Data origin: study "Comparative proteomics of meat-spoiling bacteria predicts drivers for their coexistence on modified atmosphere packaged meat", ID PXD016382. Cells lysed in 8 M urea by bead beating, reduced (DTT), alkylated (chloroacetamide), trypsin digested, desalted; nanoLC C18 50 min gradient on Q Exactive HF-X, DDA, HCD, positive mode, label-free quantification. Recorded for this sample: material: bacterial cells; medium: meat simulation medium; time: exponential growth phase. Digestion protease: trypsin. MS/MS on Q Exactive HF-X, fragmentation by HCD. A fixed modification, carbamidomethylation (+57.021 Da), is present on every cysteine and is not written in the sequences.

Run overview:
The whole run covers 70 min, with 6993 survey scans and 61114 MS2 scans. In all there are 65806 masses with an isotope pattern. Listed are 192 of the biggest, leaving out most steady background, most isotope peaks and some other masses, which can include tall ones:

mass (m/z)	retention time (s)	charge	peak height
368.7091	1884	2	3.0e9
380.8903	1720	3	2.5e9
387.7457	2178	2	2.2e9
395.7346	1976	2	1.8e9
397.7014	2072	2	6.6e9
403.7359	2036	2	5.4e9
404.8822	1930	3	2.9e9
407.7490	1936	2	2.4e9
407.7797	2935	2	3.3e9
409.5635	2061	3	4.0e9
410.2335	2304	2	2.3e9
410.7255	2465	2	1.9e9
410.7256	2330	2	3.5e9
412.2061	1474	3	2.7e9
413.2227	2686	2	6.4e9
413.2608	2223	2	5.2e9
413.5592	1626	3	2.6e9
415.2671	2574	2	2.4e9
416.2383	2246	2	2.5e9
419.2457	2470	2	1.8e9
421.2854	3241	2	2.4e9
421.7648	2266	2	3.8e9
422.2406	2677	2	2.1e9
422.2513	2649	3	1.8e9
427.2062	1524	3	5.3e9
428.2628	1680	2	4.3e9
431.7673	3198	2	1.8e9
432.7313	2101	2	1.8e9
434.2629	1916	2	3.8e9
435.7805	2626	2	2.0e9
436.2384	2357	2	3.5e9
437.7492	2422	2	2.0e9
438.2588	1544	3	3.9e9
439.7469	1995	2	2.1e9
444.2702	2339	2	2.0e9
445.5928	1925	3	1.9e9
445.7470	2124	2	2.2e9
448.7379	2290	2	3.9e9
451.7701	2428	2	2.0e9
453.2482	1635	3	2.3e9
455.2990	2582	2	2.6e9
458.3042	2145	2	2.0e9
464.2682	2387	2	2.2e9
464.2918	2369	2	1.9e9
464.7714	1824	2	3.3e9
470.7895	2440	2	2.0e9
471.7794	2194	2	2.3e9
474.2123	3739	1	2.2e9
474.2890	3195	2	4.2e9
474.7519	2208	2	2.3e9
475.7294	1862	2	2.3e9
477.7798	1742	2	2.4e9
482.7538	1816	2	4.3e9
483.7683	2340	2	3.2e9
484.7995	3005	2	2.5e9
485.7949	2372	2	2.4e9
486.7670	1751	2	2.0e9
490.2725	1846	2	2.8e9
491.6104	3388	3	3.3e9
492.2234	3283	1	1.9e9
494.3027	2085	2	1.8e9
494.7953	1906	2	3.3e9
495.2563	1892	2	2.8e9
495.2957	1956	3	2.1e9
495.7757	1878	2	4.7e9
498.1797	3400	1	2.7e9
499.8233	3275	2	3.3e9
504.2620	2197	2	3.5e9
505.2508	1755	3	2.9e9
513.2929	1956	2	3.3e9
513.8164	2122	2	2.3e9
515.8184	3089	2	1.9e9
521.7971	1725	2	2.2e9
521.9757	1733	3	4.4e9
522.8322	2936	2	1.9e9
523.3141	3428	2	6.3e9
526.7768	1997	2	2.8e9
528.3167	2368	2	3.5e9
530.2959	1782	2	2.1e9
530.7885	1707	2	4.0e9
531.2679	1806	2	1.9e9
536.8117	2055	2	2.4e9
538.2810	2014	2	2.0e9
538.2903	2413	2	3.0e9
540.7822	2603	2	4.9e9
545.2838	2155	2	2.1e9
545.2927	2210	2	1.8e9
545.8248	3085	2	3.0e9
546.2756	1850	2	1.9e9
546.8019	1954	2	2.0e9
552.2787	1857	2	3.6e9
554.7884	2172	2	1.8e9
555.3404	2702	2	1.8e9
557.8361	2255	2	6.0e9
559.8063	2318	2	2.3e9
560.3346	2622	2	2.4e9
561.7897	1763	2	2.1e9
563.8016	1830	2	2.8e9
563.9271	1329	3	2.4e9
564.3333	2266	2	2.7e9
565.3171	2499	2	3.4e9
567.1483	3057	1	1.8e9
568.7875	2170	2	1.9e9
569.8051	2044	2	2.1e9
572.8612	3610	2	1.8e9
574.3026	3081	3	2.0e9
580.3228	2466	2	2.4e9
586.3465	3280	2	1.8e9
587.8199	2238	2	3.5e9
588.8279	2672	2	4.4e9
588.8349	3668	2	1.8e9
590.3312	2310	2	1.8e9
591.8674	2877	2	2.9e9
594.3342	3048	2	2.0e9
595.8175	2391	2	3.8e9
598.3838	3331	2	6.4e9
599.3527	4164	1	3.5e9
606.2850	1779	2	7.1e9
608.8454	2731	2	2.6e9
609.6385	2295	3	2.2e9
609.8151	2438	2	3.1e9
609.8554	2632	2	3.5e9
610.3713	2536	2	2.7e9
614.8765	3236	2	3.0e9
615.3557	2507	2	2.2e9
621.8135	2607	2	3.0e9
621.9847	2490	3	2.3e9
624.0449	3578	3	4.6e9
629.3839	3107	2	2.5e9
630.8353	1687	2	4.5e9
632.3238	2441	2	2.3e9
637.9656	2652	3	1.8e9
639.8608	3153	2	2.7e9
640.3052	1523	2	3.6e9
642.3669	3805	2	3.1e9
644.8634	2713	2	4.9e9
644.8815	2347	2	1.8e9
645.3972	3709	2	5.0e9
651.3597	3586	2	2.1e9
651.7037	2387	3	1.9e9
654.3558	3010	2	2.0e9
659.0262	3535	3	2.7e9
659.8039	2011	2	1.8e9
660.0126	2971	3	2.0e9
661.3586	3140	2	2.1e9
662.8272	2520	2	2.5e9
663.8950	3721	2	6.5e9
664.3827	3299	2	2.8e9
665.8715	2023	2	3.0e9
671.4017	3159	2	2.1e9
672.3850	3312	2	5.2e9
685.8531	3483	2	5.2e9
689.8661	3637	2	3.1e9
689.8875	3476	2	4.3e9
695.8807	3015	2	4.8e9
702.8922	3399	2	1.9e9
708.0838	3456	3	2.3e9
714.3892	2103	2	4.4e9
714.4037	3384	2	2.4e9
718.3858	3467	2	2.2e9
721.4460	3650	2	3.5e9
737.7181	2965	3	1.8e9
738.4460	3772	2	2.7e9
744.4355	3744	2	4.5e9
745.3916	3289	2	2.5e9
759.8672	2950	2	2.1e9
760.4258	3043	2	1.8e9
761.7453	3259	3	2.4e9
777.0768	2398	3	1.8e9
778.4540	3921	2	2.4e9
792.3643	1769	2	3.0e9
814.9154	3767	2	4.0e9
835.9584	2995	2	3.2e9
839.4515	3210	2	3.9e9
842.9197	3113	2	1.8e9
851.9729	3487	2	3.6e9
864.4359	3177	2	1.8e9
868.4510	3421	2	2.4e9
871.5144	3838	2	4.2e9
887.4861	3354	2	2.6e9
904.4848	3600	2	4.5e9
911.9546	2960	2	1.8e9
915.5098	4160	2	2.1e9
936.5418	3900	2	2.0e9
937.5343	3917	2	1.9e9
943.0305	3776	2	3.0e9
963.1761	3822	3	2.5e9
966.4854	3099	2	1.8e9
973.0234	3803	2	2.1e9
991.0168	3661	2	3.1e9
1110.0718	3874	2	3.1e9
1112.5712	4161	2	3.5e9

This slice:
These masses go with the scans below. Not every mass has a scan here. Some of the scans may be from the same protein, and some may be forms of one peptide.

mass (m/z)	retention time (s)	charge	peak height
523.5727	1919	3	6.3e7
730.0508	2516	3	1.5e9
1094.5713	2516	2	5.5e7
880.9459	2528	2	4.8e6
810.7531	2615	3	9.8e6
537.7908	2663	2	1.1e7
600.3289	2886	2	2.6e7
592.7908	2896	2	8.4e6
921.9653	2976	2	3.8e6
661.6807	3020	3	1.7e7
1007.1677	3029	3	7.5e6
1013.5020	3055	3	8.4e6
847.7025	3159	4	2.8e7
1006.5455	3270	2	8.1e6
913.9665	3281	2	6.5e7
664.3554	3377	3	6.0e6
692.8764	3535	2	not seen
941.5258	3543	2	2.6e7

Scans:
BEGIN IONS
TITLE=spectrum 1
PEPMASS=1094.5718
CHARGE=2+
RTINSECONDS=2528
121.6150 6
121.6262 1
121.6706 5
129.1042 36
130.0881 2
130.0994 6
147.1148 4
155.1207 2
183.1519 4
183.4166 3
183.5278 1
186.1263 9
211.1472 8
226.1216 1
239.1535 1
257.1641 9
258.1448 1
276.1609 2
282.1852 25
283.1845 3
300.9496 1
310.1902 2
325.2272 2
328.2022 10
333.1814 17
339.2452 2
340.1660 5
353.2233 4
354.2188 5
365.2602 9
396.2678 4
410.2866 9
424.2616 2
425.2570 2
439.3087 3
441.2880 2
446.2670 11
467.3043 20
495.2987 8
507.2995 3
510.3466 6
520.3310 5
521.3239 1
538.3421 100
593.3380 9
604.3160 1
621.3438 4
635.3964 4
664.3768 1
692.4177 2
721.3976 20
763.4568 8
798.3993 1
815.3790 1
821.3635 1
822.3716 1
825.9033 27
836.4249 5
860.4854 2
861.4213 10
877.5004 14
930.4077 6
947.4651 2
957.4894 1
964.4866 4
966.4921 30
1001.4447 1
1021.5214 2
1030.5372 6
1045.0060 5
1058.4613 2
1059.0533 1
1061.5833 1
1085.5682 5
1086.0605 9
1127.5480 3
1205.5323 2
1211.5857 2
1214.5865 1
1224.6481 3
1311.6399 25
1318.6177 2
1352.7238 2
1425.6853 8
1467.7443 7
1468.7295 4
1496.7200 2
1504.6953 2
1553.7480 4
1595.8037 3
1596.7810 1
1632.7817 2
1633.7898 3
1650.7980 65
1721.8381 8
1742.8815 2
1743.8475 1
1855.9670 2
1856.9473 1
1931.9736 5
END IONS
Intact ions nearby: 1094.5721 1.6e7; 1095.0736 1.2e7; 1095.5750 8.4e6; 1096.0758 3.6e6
Assigned peaks: 147.11 (y1); 276.16 (y2); 333.18 (y3); 446.27 (y4); 593.34 (y5); 664.38 (y6); 721.40 (y7); 836.42 (y8); 964.49 (y9); 1127.55 (y10); 1214.59 (y11); 1311.64 (y12); 1425.69 (y13); 1496.72 (y14); 1553.75 (y15); 1650.80 (y16); 825.90 (y16^2); 1721.84 (y17); 861.42 (y17^2); 1931.97 (y19); 966.49 (y19^2); 1030.54 (y20^2); 1059.05 (y21^2); 257.16 (b3); 354.22 (b4); 467.30 (b5); 538.34 (b6); 635.40 (b7); 692.42 (b8); 763.46 (b9); 877.50 (b10); 1061.58 (b12); 1224.65 (b13); 1352.72 (b14); 1467.74 (b15); 1595.80 (b17); 798.40 (b17^2); 1742.88 (b18); 1855.97 (b19); 1021.52 (b21^2); 129.10 (y1-H2O); 130.09 (y1-NH3); 947.47 (y9-NH3); 1632.78 (y16-H2O); 957.49 (y19-H2O^2); 239.15 (b3-H2O); 520.33 (b6-H2O); 604.32 (b13-NH3^2); 439.31 (a5); 510.35 (a6); 1085.57 (precursor-H2O^2); 1086.06 (precursor-NH3^2); 183.15 (int(PL-CO)); 186.13 (int(GK)); 211.15 (int(PL)); 226.12 (int(APG)); 282.19 (int(PLA)); 339.25 (int(KPL)); 340.17 (int(PGAN)); 396.27 (int(GKPL)); 507.30 (int(PLAPGA)); 1633.79 (y16-H2O+i)
Best candidate: AGKPLAPGANPSYQDGAFLGEK
Posterior probability: 99%

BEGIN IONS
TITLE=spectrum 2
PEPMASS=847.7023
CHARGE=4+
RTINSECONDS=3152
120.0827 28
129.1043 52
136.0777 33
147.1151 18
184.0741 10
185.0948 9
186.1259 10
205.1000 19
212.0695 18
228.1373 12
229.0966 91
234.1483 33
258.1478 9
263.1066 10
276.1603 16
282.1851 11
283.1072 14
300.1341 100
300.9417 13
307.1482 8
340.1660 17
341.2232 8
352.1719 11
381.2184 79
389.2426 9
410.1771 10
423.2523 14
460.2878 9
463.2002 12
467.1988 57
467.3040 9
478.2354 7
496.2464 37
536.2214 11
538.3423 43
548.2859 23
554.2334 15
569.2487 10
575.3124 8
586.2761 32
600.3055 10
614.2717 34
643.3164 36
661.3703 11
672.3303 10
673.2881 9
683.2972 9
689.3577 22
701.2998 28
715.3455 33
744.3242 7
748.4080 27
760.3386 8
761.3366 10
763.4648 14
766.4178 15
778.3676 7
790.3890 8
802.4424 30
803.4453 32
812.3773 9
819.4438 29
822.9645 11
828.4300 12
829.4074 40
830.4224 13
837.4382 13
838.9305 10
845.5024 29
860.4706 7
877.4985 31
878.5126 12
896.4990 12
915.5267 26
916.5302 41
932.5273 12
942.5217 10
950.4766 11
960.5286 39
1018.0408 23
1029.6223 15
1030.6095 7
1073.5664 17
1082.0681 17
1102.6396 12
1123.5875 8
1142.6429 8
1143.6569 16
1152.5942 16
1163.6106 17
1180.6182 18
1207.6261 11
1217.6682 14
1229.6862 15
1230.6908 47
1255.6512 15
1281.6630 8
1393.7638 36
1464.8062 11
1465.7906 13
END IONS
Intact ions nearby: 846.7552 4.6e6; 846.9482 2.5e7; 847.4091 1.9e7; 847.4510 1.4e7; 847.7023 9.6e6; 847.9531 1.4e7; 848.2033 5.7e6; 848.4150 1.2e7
Assigned peaks: 548.29 (y5); 661.37 (y6); 748.41 (y7); 819.44 (y8); 932.53 (y9); 1102.64 (y11); 1217.67 (y12); 766.42 (y15^2); 822.96 (y16^2); 896.50 (y17^2); 960.53 (y19^2); 1018.04 (y20^2); 1082.07 (y21^2); 1163.61 (y22^2); 1255.65 (y24^2); 837.44 (y24^3); 950.48 (y28^3); 467.30 (b5); 538.34 (b6); 763.46 (b9); 877.50 (b10); 1073.57 (y21-NH3^2); 860.47 (b10-NH3); 1207.63 (b13-NH3); 282.19 (int(PLA)); 340.17 (int(PGAN)); 120.08 (immonium F); 136.08 (immonium Y)
Best candidate: AGKPLAPGANPSYQDGAFLGEKN[+0.9840]GLLASLNSTAR via the M+1 peak
Posterior probability: 90%

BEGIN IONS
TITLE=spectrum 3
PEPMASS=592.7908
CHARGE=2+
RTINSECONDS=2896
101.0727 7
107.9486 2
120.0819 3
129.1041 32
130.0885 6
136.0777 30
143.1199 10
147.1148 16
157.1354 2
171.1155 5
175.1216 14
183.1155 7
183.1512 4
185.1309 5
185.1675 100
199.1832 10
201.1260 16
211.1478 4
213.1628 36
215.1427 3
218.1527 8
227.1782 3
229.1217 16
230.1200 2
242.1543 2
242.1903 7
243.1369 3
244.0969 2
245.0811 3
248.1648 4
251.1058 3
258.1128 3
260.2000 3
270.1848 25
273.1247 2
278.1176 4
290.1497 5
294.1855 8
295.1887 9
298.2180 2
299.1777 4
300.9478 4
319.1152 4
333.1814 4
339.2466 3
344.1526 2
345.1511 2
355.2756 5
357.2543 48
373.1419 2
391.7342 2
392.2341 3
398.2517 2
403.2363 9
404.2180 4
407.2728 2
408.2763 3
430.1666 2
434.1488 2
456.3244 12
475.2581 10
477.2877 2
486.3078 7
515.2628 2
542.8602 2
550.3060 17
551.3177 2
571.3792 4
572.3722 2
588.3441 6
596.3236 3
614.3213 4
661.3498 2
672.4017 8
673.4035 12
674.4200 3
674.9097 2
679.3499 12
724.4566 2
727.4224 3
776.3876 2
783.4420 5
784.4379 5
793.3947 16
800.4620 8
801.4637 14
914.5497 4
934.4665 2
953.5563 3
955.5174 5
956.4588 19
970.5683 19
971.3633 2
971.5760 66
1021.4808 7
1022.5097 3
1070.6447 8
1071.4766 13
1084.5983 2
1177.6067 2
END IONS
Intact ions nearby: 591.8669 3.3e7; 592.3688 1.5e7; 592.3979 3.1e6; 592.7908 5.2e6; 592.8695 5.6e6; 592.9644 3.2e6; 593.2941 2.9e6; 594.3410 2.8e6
Assigned peaks: 175.12 (y1); 290.15 (y2); 403.24 (y3); 550.31 (y4); 679.35 (y5); 793.39 (y6); 956.46 (y7); 229.12 (b2); 273.12 (y2-NH3); 201.13 (a2); 120.08 (immonium F); 136.08 (immonium Y)
Best candidate: LDYNEFIDR
Posterior probability: 99%
Further peaks fit a co-eluting peptide: IVGLQTDVPLK (2+, m/z 591.87): 147.11 (y1); 213.16 (b2); 260.20 (y2); 270.18 (b3); 357.25 (y3); 456.32 (y4); 672.40 (y6); 800.46 (y7); 970.57 (y9)

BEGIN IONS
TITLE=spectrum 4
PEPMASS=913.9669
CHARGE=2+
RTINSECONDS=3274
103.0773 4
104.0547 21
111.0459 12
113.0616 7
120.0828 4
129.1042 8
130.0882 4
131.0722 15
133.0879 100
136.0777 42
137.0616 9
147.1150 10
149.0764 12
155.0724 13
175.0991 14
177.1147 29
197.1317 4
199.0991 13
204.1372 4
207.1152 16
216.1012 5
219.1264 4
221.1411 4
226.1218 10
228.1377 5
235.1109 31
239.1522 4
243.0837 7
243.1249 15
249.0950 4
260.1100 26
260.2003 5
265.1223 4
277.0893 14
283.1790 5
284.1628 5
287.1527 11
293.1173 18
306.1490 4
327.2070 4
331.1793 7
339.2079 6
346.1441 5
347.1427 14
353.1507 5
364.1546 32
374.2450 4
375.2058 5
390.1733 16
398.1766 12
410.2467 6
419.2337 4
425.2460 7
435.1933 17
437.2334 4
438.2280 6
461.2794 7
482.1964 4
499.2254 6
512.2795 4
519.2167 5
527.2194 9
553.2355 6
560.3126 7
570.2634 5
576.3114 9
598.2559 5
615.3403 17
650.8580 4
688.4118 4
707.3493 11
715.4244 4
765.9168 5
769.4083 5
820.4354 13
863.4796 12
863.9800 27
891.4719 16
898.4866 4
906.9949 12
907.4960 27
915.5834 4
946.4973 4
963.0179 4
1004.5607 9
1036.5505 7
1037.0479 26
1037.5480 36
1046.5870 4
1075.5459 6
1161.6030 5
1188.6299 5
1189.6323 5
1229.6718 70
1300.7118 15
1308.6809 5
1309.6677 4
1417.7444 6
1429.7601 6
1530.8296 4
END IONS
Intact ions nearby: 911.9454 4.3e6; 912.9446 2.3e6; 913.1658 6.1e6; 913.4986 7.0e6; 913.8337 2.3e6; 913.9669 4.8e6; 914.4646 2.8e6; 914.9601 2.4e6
Assigned peaks: 147.12 (y1); 260.20 (y2); 374.25 (y3); 461.28 (y4); 576.31 (y5); 707.35 (y6); 820.44 (y7); 891.47 (y8); 1004.56 (y9); 1229.67 (y11); 615.34 (y11^2); 1300.71 (y12); 650.86 (y12^2); 1429.76 (y13); 235.11 (b2); 398.18 (b3); 527.22 (b4); 598.26 (b5); 129.10 (y1-H2O); 130.09 (y1-NH3); 437.23 (y8-H2O^2); 207.12 (a2); 499.23 (a4); 570.26 (a5); 339.21 (int(PQL)); 346.14 (int(AYE-H2O)); 364.15 (int(AYE)); 410.25 (int(APQL)); 435.19 (int(AYEA)); 104.05 (immonium M); 136.08 (immonium Y)
Best candidate: YAYEAPQLALMDSNLK
Posterior probability: 99%
Further peaks fit a co-eluting peptide: M[+15.9949]ELEFDSMINNGAVIK (2+, m/z 913.95): 277.09 (b2); 390.17 (b3); 519.22 (b4); 715.42 (y7); 1046.59 (y10); 1161.60 (y11); 1308.68 (y12)

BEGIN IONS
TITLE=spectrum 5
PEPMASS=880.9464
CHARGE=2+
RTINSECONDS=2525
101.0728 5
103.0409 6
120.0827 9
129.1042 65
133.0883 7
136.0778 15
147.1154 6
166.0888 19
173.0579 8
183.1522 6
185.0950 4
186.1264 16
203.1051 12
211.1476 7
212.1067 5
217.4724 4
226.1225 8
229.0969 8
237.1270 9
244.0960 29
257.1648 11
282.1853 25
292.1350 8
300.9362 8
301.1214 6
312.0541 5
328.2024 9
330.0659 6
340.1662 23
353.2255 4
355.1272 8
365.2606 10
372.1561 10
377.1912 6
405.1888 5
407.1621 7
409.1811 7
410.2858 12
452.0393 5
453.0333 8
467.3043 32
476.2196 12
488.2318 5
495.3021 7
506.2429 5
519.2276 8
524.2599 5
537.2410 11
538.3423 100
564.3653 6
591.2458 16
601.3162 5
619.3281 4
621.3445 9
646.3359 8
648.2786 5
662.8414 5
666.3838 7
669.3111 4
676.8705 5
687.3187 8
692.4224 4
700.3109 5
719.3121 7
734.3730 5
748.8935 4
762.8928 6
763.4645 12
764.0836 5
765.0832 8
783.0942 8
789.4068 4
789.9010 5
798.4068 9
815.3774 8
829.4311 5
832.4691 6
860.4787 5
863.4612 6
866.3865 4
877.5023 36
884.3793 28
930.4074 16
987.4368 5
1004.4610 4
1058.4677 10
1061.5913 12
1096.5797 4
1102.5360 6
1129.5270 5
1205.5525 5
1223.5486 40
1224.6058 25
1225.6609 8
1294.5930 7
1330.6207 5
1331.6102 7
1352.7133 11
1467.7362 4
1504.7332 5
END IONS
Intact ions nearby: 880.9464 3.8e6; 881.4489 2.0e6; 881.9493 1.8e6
Relative to scan 1, the neutral mass is about 427.25 Da lighter. The peaks in common include that scan's b6, b8, b9, b10, b12, b14, b15 and b17^2. Moved by the same mass: scan 1's y5 to 166.09 (y1 here), y6 to 237.13 (y2 here), y8 to 409.18 (y4 here), y9 to 537.24 (y5 here), y10 to 700.31 (y6 here).
Assigned peaks: 166.09 (y1); 237.13 (y2); 409.18 (y4); 537.24 (y5); 700.31 (y6); 884.38 (y8); 1223.55 (y12); 1294.59 (y13); 1504.73 (y15); 257.16 (b3); 467.30 (b5); 538.34 (b6); 692.42 (b8); 763.46 (b9); 877.50 (b10); 1061.59 (b12); 1352.71 (b14); 676.87 (b14^2); 1467.74 (b15); 734.37 (b15^2); 762.89 (b16^2); 798.41 (b17^2); 519.23 (y5-H2O); 866.39 (y8-H2O); 1205.55 (y12-H2O); 860.48 (b10-NH3); 789.41 (b17-H2O^2); 789.90 (b17-NH3^2); 101.07 (a2); 226.12 (int(APG)); 244.10 (int(DGA)); 282.19 (int(PLA)); 301.12 (int(QDG)); 340.17 (int(PGAN)); 372.16 (int(QDGA)); 407.16 (int(YQD)); 410.29 (int(KPLA)); 476.22 (int(PSYQ)); 591.25 (int(PSYQD)); 120.08 (immonium F); 136.08 (immonium Y)
Best candidate: AGKPLAPGANPSYQDGAF
Posterior probability: 99%

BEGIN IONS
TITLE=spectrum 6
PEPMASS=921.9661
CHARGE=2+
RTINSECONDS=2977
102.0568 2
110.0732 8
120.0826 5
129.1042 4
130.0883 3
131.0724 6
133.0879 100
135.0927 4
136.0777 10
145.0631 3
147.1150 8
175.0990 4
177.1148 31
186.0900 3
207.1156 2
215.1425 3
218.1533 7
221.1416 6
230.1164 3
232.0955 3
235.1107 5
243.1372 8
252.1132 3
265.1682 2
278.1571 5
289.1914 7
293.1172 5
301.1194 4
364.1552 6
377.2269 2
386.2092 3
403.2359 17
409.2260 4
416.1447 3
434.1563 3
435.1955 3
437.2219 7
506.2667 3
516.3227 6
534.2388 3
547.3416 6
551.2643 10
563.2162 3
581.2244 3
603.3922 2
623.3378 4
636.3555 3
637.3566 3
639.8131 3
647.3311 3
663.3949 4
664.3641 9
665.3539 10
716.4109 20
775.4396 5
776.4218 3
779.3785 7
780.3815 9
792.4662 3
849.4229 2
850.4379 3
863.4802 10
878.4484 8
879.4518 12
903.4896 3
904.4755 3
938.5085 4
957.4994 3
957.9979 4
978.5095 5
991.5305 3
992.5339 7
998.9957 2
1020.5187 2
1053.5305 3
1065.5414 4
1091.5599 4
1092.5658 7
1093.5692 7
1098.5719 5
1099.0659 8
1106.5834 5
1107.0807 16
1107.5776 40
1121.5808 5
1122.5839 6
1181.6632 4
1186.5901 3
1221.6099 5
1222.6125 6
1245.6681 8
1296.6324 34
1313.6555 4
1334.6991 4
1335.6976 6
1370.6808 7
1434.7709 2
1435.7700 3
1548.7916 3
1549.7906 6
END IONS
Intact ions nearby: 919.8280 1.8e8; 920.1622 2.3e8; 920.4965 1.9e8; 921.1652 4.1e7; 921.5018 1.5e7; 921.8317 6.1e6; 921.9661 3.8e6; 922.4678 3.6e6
Assigned peaks: 147.12 (y1); 1245.67 (y11); 623.34 (y11^2); 235.11 (b2); 130.09 (y1-NH3); 207.12 (a2); 136.08 (immonium Y)
Best candidate: YAYEAPQLALM[+15.9949]DSNLK
Posterior probability: 45%
Also possible: IETQGPYDYGDTLLTR via the M+1 peak 10%
The fragments do not clearly separate these candidates.

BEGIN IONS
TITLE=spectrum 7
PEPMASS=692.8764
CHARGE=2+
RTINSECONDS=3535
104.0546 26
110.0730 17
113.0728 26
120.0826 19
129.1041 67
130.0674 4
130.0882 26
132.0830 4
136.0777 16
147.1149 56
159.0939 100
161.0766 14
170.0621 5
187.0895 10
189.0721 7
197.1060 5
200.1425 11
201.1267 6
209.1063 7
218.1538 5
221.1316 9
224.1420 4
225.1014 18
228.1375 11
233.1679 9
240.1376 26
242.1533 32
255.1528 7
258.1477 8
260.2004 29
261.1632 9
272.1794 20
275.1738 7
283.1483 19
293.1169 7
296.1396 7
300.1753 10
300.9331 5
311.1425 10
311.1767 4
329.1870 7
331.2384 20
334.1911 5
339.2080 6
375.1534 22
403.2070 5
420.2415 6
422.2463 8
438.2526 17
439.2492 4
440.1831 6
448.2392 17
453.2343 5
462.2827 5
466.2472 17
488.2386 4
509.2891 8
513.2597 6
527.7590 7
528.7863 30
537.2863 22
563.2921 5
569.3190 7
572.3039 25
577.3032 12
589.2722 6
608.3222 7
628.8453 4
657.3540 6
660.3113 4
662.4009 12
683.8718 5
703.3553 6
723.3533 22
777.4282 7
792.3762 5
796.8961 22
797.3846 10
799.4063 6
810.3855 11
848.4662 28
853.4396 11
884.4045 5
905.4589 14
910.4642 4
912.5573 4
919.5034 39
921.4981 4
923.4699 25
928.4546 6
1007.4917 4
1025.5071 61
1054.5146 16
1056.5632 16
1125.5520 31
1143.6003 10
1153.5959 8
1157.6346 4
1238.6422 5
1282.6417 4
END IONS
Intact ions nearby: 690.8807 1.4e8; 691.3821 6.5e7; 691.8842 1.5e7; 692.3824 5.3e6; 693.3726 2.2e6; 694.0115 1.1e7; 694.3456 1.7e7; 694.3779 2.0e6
Assigned peaks: 147.11 (y1); 260.20 (y2); 331.24 (y3); 462.28 (y4); 662.40 (y6); 777.43 (y7); 848.47 (y8); 919.50 (y9); 1056.56 (y10); 528.79 (y10^2); 1143.60 (y11); 572.30 (y11^2); 628.85 (y12^2); 657.35 (y13^2); 242.15 (b3); 329.19 (b4); 466.25 (b5); 537.29 (b6); 608.32 (b7); 723.35 (b8); 810.39 (b9); 923.47 (b10); 1054.51 (b11); 527.76 (b11^2); 1125.55 (b12); 1238.64 (b13); 129.10 (y1-H2O); 130.09 (y1-NH3); 563.29 (y11-H2O^2); 224.14 (b3-H2O); 311.18 (b4-H2O); 448.24 (b5-H2O); 792.38 (b9-H2O); 905.46 (b10-H2O); 453.23 (b10-H2O^2); 438.25 (a5); 509.29 (a6); 683.87 (precursor-H2O^2); 197.11 (int(SH-CO)); 201.13 (int(IS)); 209.11 (int(HA)); 225.10 (int(SH)); 240.14 (int(GIS-H2O)); 258.15 (int(GIS)); 296.14 (int(SHA)); 403.21 (int(SLMA)); 104.05 (immonium M); 110.07 (immonium H)
Best candidate: AGISHAADSLMAIK
Posterior probability: 99%

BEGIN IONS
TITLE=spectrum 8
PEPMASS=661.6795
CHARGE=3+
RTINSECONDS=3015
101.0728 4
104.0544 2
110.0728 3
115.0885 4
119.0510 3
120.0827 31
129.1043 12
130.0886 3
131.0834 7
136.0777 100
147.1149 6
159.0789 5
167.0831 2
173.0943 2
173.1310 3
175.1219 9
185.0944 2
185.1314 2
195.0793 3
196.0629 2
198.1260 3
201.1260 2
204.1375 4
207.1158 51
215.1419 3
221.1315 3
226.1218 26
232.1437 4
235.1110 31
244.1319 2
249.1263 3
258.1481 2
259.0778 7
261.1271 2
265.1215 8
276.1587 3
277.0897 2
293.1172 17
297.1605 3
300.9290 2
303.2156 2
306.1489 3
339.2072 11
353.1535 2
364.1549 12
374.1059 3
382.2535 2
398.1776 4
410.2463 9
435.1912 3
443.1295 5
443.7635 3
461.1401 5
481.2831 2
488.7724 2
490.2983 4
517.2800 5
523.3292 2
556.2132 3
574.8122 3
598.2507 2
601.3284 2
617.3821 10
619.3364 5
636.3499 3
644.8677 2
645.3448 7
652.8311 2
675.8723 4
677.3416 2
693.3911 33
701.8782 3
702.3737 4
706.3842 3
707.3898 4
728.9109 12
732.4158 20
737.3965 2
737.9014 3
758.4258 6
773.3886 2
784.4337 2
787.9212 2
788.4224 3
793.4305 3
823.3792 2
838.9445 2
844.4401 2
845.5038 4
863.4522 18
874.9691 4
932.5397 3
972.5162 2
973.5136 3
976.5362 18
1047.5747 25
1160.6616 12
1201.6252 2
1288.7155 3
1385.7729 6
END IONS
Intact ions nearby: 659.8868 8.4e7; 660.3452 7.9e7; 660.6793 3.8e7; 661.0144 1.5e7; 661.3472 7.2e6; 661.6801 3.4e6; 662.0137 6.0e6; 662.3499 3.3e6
Compared with scan 4, this peptide measures about 156.10 Da heavier. Shared peaks include that scan's b2 and b3. Moved by the same mass: that scan's y1 to 303.22 (y2 here), y4 to 617.38 (y5 here), y5 to 732.42 (y6 here), y6 to 863.45 (y7 here), y7 to 976.54 (y8 here).
Assigned peaks: 175.12 (y1); 303.22 (y2); 617.38 (y5); 732.42 (y6); 863.45 (y7); 976.54 (y8); 488.77 (y8^2); 1047.57 (y9); 1160.66 (y10); 1288.72 (y11); 644.87 (y11^2); 1385.77 (y12); 693.39 (y12^2); 728.91 (y13^2); 793.43 (y14^2); 874.97 (y15^2); 235.11 (b2); 398.18 (b3); 823.38 (b7); 636.35 (y11-NH3^2); 784.43 (y14-H2O^2); 207.12 (a2); 185.13 (int(LA)); 198.13 (int(PQ-CO)); 226.12 (int(PQ)); 265.12 (int(YE-CO)); 293.12 (int(YE)); 297.16 (int(APQ)); 339.21 (int(PQL)); 364.15 (int(AYE)); 410.25 (int(APQL)); 435.19 (int(AYEA)); 523.33 (int(PQLAL)); 101.07 (immonium Q); 104.05 (immonium M); 136.08 (immonium Y)
Best candidate: YAYEAPQLALMDSNLKR
Posterior probability: 99%

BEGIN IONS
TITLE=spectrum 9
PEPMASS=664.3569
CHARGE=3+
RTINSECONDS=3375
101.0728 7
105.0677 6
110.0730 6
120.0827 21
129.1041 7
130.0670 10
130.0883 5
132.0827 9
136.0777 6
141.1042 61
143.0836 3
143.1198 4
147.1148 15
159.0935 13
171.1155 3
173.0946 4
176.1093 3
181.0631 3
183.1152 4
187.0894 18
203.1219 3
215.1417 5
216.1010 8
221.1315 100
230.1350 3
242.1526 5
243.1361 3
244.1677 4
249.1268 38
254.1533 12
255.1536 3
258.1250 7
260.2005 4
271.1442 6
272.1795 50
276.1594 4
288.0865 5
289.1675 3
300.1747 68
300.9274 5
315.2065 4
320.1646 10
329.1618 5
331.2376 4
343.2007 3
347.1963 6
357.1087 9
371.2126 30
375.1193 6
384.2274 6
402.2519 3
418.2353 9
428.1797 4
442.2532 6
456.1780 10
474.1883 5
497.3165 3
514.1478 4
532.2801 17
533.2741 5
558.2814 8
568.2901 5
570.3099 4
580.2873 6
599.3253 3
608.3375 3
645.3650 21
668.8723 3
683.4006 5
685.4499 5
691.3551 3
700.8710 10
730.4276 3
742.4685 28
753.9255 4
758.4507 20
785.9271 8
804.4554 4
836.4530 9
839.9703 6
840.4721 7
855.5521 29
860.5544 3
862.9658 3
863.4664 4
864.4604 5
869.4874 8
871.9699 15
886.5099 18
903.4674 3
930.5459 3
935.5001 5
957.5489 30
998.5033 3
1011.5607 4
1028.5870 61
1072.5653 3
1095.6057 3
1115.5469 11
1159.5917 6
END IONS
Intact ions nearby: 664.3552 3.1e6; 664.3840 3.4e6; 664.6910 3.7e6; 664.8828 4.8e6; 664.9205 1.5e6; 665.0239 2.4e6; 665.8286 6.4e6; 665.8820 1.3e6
Against scan 7, this peptide measures about 606.31 Da heavier. Recurring here: that scan's y1, y2 and y3.
Assigned peaks: 147.11 (y1); 260.20 (y2); 331.24 (y3); 864.46 (y8); 935.50 (y9); 1072.57 (y10); 1159.59 (y11); 700.87 (y14^2); 785.93 (y16^2); 836.45 (y17^2); 871.97 (y18^2); 249.13 (b2); 320.16 (b3); 129.10 (y1-H2O); 130.09 (y1-NH3); 668.87 (y14-CH4SO^2); 753.93 (y16-CH4SO^2); 804.46 (y17-CH4SO^2); 839.97 (y18-CH4SO^2); 862.97 (y18-H2O^2); 221.13 (a2); 242.15 (int(GIA)); 343.20 (int(ATGI)); 110.07 (immonium H); 120.08 (immonium F); 840.47 (y18-CH4SO^2+i); 863.47 (y18-H2O^2+i)
Best candidate: TFATGIAGISHAADSLM[+15.9949]AIK
Posterior probability: 99%
Further peaks fit a co-eluting peptide: LWAAQLINAAEK (2+, m/z 664.38): 276.16 (y2); 300.17 (b2); 347.20 (y3); 371.21 (b3); 418.24 (y4); 442.25 (b4); 532.28 (y5); 570.31 (b5); 645.37 (y6); 683.40 (b6); 758.45 (y7); 886.51 (y8); 957.55 (y9); 1028.59 (y10)

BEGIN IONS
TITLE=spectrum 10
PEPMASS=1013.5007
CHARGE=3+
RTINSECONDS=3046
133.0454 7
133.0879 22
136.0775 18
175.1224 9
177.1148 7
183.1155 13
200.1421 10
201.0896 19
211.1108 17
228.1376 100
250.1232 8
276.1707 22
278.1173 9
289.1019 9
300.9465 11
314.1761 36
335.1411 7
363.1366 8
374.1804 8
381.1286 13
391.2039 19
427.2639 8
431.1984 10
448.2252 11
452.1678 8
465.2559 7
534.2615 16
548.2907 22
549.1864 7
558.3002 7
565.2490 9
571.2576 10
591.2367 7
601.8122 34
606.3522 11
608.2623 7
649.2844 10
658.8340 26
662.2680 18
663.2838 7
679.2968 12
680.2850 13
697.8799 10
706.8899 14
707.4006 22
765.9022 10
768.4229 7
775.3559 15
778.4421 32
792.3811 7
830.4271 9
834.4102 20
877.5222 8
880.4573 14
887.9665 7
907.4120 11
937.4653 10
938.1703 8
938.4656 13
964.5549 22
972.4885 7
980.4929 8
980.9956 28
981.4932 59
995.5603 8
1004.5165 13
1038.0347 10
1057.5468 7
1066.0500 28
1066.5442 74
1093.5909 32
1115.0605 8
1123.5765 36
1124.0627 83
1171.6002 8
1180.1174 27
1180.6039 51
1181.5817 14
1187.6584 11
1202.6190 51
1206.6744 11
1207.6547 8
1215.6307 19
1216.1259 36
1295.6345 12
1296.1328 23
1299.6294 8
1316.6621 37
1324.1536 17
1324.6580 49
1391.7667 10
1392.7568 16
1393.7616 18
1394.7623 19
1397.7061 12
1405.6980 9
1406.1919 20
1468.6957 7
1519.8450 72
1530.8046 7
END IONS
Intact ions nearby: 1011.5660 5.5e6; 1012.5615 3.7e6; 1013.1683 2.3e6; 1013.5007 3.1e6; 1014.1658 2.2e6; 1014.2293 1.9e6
Assigned peaks: 175.12 (y1); 276.17 (y2); 534.26 (y4); 649.28 (y5); 834.41 (y7); 1004.52 (y9); 1202.62 (y11); 601.81 (y11^2); 1316.66 (y12); 658.83 (y12^2); 1530.80 (y14); 765.90 (y14^2); 880.46 (y16^2); 981.49 (y18^2); 1038.03 (y19^2); 1066.54 (y20^2); 1124.06 (y21^2); 1180.60 (y22^2); 1216.13 (y23^2); 1296.13 (y24^2); 1324.66 (y25^2); 1406.19 (y26^2); 228.14 (b2); 391.20 (b3); 448.23 (b4); 608.26 (b5); 679.30 (b6); 792.38 (b7); 907.41 (b8); 1299.63 (y12-NH3); 972.49 (y18-H2O^2); 1057.55 (y20-H2O^2); 1115.06 (y21-H2O^2); 1171.60 (y22-H2O^2); 211.11 (b2-NH3); 374.18 (b3-NH3); 431.20 (b4-NH3); 591.24 (b5-NH3); 662.27 (b6-NH3); 775.36 (b7-NH3); 200.14 (a2); 250.12 (int(NY-CO)); 278.12 (int(NY)); 289.10 (int(GCA)); 335.14 (int(NYG)); 381.13 (int(YGC)); 452.17 (int(YGCA)); 133.05 (immonium C(cam)); 136.08 (immonium Y)
Best candidate: LNYGCALDGISN[+0.9840]TQTINPTGLGKDEETR
Posterior probability: 85%

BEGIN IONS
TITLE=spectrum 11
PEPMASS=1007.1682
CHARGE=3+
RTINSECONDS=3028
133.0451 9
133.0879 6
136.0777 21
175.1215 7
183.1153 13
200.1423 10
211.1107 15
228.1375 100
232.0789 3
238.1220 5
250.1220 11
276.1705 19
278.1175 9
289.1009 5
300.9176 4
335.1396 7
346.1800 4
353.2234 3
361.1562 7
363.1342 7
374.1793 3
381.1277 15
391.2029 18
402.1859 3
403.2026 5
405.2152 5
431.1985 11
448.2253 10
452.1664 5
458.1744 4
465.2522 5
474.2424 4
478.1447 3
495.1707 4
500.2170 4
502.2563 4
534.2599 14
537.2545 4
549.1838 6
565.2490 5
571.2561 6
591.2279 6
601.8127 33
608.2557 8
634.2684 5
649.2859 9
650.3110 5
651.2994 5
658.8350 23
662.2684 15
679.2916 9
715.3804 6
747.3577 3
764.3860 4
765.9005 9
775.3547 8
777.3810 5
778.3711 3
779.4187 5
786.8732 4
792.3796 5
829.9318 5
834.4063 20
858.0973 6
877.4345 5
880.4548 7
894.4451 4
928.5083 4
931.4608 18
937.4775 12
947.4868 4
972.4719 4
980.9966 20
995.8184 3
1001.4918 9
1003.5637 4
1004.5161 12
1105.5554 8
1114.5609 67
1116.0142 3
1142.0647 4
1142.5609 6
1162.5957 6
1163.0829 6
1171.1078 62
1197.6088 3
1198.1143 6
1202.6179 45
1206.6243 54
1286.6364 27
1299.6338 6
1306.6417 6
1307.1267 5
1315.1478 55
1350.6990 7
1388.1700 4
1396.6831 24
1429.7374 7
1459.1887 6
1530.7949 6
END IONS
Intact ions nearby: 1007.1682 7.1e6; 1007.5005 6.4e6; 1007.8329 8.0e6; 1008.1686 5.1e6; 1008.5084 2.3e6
Relative to scan 10, the neutral mass is about 19.00 Da lighter. The peaks in common include scan 10's y7, y9, y11, y11^2, y12^2, y14, y14^2 and y16^2. Moved by the same mass, divided by the ion's charge: that scan's y21^2 to 1114.56, y22^2 to 1171.11, y23^2 to 1206.62, y24^2 to 1286.64, y25^2 to 1315.15.
Assigned peaks: 175.12 (y1); 276.17 (y2); 405.22 (y3); 534.26 (y4); 649.29 (y5); 777.38 (y6); 834.41 (y7); 947.49 (y8); 1004.52 (y9); 1105.56 (y10); 1202.62 (y11); 601.81 (y11^2); 658.84 (y12^2); 1429.74 (y13); 715.38 (y13^2); 1530.79 (y14); 765.90 (y14^2); 829.93 (y15^2); 880.45 (y16^2); 937.48 (y17^2); 981.00 (y18^2); 1114.56 (y21^2); 1171.11 (y22^2); 1206.62 (y23^2); 1286.64 (y24^2); 1315.15 (y25^2); 1396.68 (y26^2); 931.46 (y26^3); 228.14 (b2); 391.20 (b3); 448.23 (b4); 608.26 (b5); 679.29 (b6); 792.38 (b7); 1299.63 (y12-NH3); 972.47 (y18-NH3^2); 1162.60 (y22-NH3^2); 1197.61 (y23-H2O^2); 1198.11 (y23-NH3^2); 1306.64 (y25-NH3^2); 1388.17 (y26-NH3^2); 211.11 (b2-NH3); 374.18 (b3-NH3); 431.20 (b4-NH3); 591.23 (b5-NH3); 662.27 (b6-NH3); 775.35 (b7-NH3); 200.14 (a2); 651.30 (a6); 764.39 (a7); 1001.49 (precursor-NH3^3); 232.08 (int(CA)); 250.12 (int(NY-CO)); 278.12 (int(NY)); 289.10 (int(GCA)); 335.14 (int(NYG)); 381.13 (int(YGC)); 402.19 (int(GCAL)); 452.17 (int(YGCA)); 495.17 (int(NYGC)); 133.05 (immonium C(cam)); 136.08 (immonium Y)
Best candidate: LNYGCALD[-18.0106]GISNTQTINPTGLGKDEETR
Posterior probability: 85%

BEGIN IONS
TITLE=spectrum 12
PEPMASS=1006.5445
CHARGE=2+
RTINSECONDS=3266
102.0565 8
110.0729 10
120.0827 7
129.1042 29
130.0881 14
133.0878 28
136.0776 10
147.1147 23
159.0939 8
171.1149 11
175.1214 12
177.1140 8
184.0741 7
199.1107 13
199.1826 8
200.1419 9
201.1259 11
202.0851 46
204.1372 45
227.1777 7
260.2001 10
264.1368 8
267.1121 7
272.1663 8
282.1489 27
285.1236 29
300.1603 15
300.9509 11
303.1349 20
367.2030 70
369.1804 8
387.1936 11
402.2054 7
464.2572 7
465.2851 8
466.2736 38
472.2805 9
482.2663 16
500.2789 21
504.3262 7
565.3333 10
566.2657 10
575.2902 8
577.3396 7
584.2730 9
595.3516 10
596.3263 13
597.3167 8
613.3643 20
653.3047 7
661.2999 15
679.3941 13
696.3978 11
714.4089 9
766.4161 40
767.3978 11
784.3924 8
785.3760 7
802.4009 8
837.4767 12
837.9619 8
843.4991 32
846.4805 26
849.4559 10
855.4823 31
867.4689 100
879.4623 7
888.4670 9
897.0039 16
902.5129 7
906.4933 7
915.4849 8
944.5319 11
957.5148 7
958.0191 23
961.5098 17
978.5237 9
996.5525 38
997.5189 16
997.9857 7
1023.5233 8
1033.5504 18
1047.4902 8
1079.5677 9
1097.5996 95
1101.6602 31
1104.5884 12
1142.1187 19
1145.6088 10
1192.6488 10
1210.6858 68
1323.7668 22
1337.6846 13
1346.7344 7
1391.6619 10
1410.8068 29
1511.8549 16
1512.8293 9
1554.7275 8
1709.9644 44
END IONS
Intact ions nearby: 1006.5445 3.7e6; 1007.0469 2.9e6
Assigned peaks: nothing assigned
Best candidate: none found

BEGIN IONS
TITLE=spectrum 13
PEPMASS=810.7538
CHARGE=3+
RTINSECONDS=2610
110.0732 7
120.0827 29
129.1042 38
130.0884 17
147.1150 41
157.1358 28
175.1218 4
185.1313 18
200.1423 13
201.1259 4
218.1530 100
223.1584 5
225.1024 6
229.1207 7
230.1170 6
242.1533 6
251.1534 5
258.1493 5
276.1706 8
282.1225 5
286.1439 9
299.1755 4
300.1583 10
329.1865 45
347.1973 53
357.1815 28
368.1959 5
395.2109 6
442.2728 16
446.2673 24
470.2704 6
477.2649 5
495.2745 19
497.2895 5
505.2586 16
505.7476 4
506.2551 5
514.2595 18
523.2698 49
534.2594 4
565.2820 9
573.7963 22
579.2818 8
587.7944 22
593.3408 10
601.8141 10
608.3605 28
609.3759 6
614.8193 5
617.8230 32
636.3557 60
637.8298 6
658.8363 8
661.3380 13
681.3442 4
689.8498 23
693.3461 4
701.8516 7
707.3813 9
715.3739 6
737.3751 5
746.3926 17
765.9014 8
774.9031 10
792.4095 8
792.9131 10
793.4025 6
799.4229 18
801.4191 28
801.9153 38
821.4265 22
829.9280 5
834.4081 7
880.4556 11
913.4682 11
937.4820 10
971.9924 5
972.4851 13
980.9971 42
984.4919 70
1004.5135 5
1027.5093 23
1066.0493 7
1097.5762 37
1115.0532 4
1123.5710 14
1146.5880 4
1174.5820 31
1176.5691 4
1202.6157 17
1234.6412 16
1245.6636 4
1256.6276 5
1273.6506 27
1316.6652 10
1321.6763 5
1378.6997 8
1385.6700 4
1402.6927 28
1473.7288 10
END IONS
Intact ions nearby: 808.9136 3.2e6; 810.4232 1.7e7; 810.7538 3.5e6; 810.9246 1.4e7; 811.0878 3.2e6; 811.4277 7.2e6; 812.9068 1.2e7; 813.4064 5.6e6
Against scan 11, this peptide measures about 589.24 Da lighter. Shared peaks include that scan's y11^2, y12^2, y13^2, y14^2, y15^2, y16^2, y17^2 and y18^2.
Assigned peaks: 175.12 (y1); 276.17 (y2); 534.26 (y4); 834.41 (y7); 1004.51 (y9); 1202.62 (y11); 601.81 (y11^2); 1316.67 (y12); 658.84 (y12^2); 715.37 (y13^2); 765.90 (y14^2); 829.93 (y15^2); 880.46 (y16^2); 937.48 (y17^2); 981.00 (y18^2); 1066.05 (y20^2); 1123.57 (y21^2); 185.13 (b2); 300.16 (b3); 357.18 (b4); 470.27 (b5); 821.43 (y15-NH3^2); 971.99 (y18-H2O^2); 972.49 (y18-NH3^2); 1115.05 (y21-NH3^2); 1097.58 (b11-NH3); 157.14 (a2); 329.19 (a4); 442.27 (a5)
Best candidate: ALDGISNTQTINPTGLGKDEETR
Posterior probability: 99%

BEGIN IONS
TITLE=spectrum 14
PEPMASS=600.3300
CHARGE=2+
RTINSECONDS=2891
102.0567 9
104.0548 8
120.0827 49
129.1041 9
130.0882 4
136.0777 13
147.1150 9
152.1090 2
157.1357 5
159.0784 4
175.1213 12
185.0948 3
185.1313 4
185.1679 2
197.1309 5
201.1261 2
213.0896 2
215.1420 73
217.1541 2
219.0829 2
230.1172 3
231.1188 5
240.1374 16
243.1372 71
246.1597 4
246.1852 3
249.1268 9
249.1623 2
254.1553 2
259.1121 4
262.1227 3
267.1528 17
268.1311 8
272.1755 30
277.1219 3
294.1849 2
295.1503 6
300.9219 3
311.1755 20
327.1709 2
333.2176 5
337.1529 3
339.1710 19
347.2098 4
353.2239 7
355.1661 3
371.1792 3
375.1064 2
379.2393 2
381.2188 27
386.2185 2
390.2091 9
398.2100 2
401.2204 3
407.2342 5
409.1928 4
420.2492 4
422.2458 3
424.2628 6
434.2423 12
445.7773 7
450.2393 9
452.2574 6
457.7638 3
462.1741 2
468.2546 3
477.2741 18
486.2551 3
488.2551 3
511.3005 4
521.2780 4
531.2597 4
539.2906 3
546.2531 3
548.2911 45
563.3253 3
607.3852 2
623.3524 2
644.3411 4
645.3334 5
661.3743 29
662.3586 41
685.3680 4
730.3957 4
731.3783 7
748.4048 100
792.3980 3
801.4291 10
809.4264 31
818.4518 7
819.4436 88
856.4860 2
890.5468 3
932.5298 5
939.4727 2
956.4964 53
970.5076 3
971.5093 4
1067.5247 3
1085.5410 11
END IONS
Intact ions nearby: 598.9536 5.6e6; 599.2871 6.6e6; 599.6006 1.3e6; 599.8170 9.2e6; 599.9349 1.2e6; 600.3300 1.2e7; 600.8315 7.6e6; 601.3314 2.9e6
Assigned peaks: 175.12 (y1); 246.16 (y2); 347.21 (y3); 434.24 (y4); 548.29 (y5); 661.37 (y6); 748.40 (y7); 819.44 (y8); 932.53 (y9); 268.13 (b3); 381.22 (b4); 452.26 (b5); 539.29 (b6); 531.26 (y5-NH3); 644.34 (y6-NH3); 730.40 (y7-H2O); 731.38 (y7-NH3); 801.43 (y8-H2O); 401.22 (y8-H2O^2); 457.76 (y9-H2O^2); 521.28 (b6-H2O); 240.14 (a3); 353.22 (a4); 424.26 (a5)
Best candidate: N[-17.0265]GLLASLNSTAR
Posterior probability: 70%

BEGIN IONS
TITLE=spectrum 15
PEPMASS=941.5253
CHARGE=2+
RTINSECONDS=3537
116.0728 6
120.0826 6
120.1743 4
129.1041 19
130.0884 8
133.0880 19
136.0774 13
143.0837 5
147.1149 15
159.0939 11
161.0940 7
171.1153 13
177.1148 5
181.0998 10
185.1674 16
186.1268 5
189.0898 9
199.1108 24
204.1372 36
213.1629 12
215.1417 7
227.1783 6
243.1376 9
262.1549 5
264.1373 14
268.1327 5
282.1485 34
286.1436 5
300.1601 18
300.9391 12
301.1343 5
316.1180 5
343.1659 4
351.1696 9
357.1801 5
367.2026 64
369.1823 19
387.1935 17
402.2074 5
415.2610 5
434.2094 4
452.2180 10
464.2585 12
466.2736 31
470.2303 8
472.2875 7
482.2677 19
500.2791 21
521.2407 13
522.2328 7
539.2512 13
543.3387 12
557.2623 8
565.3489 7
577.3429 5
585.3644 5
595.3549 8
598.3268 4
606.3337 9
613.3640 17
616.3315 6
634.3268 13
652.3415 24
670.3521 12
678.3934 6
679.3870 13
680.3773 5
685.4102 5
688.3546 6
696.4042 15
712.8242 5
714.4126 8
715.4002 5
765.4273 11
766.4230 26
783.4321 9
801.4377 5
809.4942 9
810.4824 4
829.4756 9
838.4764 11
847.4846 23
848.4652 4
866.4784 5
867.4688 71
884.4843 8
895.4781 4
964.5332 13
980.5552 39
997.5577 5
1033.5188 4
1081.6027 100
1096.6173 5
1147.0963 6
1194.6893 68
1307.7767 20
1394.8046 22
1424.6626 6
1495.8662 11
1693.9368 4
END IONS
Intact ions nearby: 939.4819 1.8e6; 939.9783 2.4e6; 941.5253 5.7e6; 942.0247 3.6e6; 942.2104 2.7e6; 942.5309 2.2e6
Assigned peaks: 147.11 (y1); 204.14 (y2); 367.20 (y3); 466.27 (y4); 679.39 (y6); 766.42 (y7); 867.47 (y8); 980.56 (y9); 1081.60 (y10); 1194.69 (y11); 1307.78 (y12); 1394.80 (y13); 1495.87 (y14); 847.48 (y16^2); 189.09 (b2); 286.14 (b3); 387.19 (b4); 688.35 (b7); 129.10 (y1-H2O); 130.09 (y1-NH3); 186.13 (y2-H2O); 482.27 (y9-NH3^2); 838.48 (y16-H2O^2); 268.13 (b3-H2O); 369.18 (b4-H2O); 470.23 (b5-H2O); 557.26 (b6-H2O); 670.35 (b7-H2O); 783.43 (b8-H2O); 884.48 (b9-H2O); 161.09 (a2); 171.12 (int(TP-CO)); 181.10 (int(TP-H2O)); 199.11 (int(TP)); 215.14 (int(LT)); 227.18 (int(LL)); 282.15 (int(TPT-H2O)); 300.16 (int(TPT)); 415.26 (int(TSLL)); 500.28 (int(PTTSL)); 613.36 (int(PTTSLL)); 136.08 (immonium Y)
Best candidate: STPTTSLLTITSNVVYGK
Posterior probability: 99%

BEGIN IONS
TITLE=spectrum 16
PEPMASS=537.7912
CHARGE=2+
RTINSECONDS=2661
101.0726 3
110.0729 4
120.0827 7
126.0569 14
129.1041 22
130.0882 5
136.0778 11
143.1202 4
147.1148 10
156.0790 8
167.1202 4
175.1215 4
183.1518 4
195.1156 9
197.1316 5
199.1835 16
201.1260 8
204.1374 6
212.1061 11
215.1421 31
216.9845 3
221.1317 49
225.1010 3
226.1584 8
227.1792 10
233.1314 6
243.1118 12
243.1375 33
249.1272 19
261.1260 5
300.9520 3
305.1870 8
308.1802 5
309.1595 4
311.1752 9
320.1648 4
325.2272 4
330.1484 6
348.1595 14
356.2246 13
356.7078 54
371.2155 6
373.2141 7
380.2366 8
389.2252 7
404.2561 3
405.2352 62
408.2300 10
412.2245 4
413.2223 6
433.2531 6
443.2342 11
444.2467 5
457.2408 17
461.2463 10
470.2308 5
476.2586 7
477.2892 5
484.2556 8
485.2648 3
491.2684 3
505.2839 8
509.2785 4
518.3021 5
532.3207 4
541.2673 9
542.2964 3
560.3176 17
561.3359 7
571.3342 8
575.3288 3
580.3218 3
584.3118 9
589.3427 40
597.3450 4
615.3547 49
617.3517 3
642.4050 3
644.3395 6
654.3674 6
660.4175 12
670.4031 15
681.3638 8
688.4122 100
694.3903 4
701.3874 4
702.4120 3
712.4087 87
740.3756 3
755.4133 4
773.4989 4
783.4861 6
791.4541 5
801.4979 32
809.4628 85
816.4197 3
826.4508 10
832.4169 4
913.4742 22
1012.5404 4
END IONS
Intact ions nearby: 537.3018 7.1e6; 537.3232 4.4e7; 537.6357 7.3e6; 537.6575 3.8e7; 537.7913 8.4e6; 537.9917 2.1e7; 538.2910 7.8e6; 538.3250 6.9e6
Against scan 9, this peptide measures about 916.48 Da lighter. Shared peaks include scan 9's b2 and b3. Moved by the same mass: scan 9's y10 to 156.08 (y1 here), y11 to 243.11 (y2 here).
Assigned peaks: 156.08 (y1); 243.11 (y2); 413.22 (y4); 484.26 (y5); 597.35 (y6); 654.37 (y7); 755.41 (y8); 826.45 (y9); 249.13 (b2); 320.16 (b3); 225.10 (y2-H2O); 221.13 (a2); 110.07 (immonium H); 120.08 (immonium F)
Best candidate: TFATGIAGISH
Posterior probability: 90%

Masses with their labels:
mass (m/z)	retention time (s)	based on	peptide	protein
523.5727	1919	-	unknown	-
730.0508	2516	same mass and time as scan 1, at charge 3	AGKPLAPGANPSYQDGAFLGEK	pflB
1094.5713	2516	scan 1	AGKPLAPGANPSYQDGAFLGEK	pflB
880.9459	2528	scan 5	AGKPLAPGANPSYQDGAF	pflB
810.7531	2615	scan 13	ALDGISNTQTINPTGLGKDEETR	pflB
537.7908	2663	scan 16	TFATGIAGISH	pflB
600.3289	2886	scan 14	N[-17.0265]GLLASLNSTAR (uncertain)	pflB, if the peptide is right
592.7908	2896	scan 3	LDYNEFIDR	pflB
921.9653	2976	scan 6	YAYEAPQLALM[+15.9949]DSNLK (only a guess)	pflB, if the peptide is right
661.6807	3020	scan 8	YAYEAPQLALMDSNLKR	pflB
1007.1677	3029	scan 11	LNYGCALD[-18.0106]GISNTQTINPTGLGKDEETR	pflB
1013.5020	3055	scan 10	LNYGCALDGISN[+0.9840]TQTINPTGLGKDEETR	pflB
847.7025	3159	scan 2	AGKPLAPGANPSYQDGAFLGEKN[+0.9840]GLLASLNSTAR via the M+1 peak	pflB
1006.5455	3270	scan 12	unknown	-
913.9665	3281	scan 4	YAYEAPQLALMDSNLK	pflB
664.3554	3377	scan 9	TFATGIAGISHAADSLM[+15.9949]AIK	pflB
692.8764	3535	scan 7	AGISHAADSLMAIK	pflB
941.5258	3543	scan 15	STPTTSLLTITSNVVYGK	pflB

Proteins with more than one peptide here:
- Scans 1, 2, 3, 4, 5, 7, 8, 9, 10, 11, 13, 15 and 16: 12 peptides of Formate acetyltransferase (pflB, A0A2R8A076). These scans cover residues 459-467, 493-529, 586-603 and 614-675 of its 748 residues. Scans 6 and 14 may belong here too.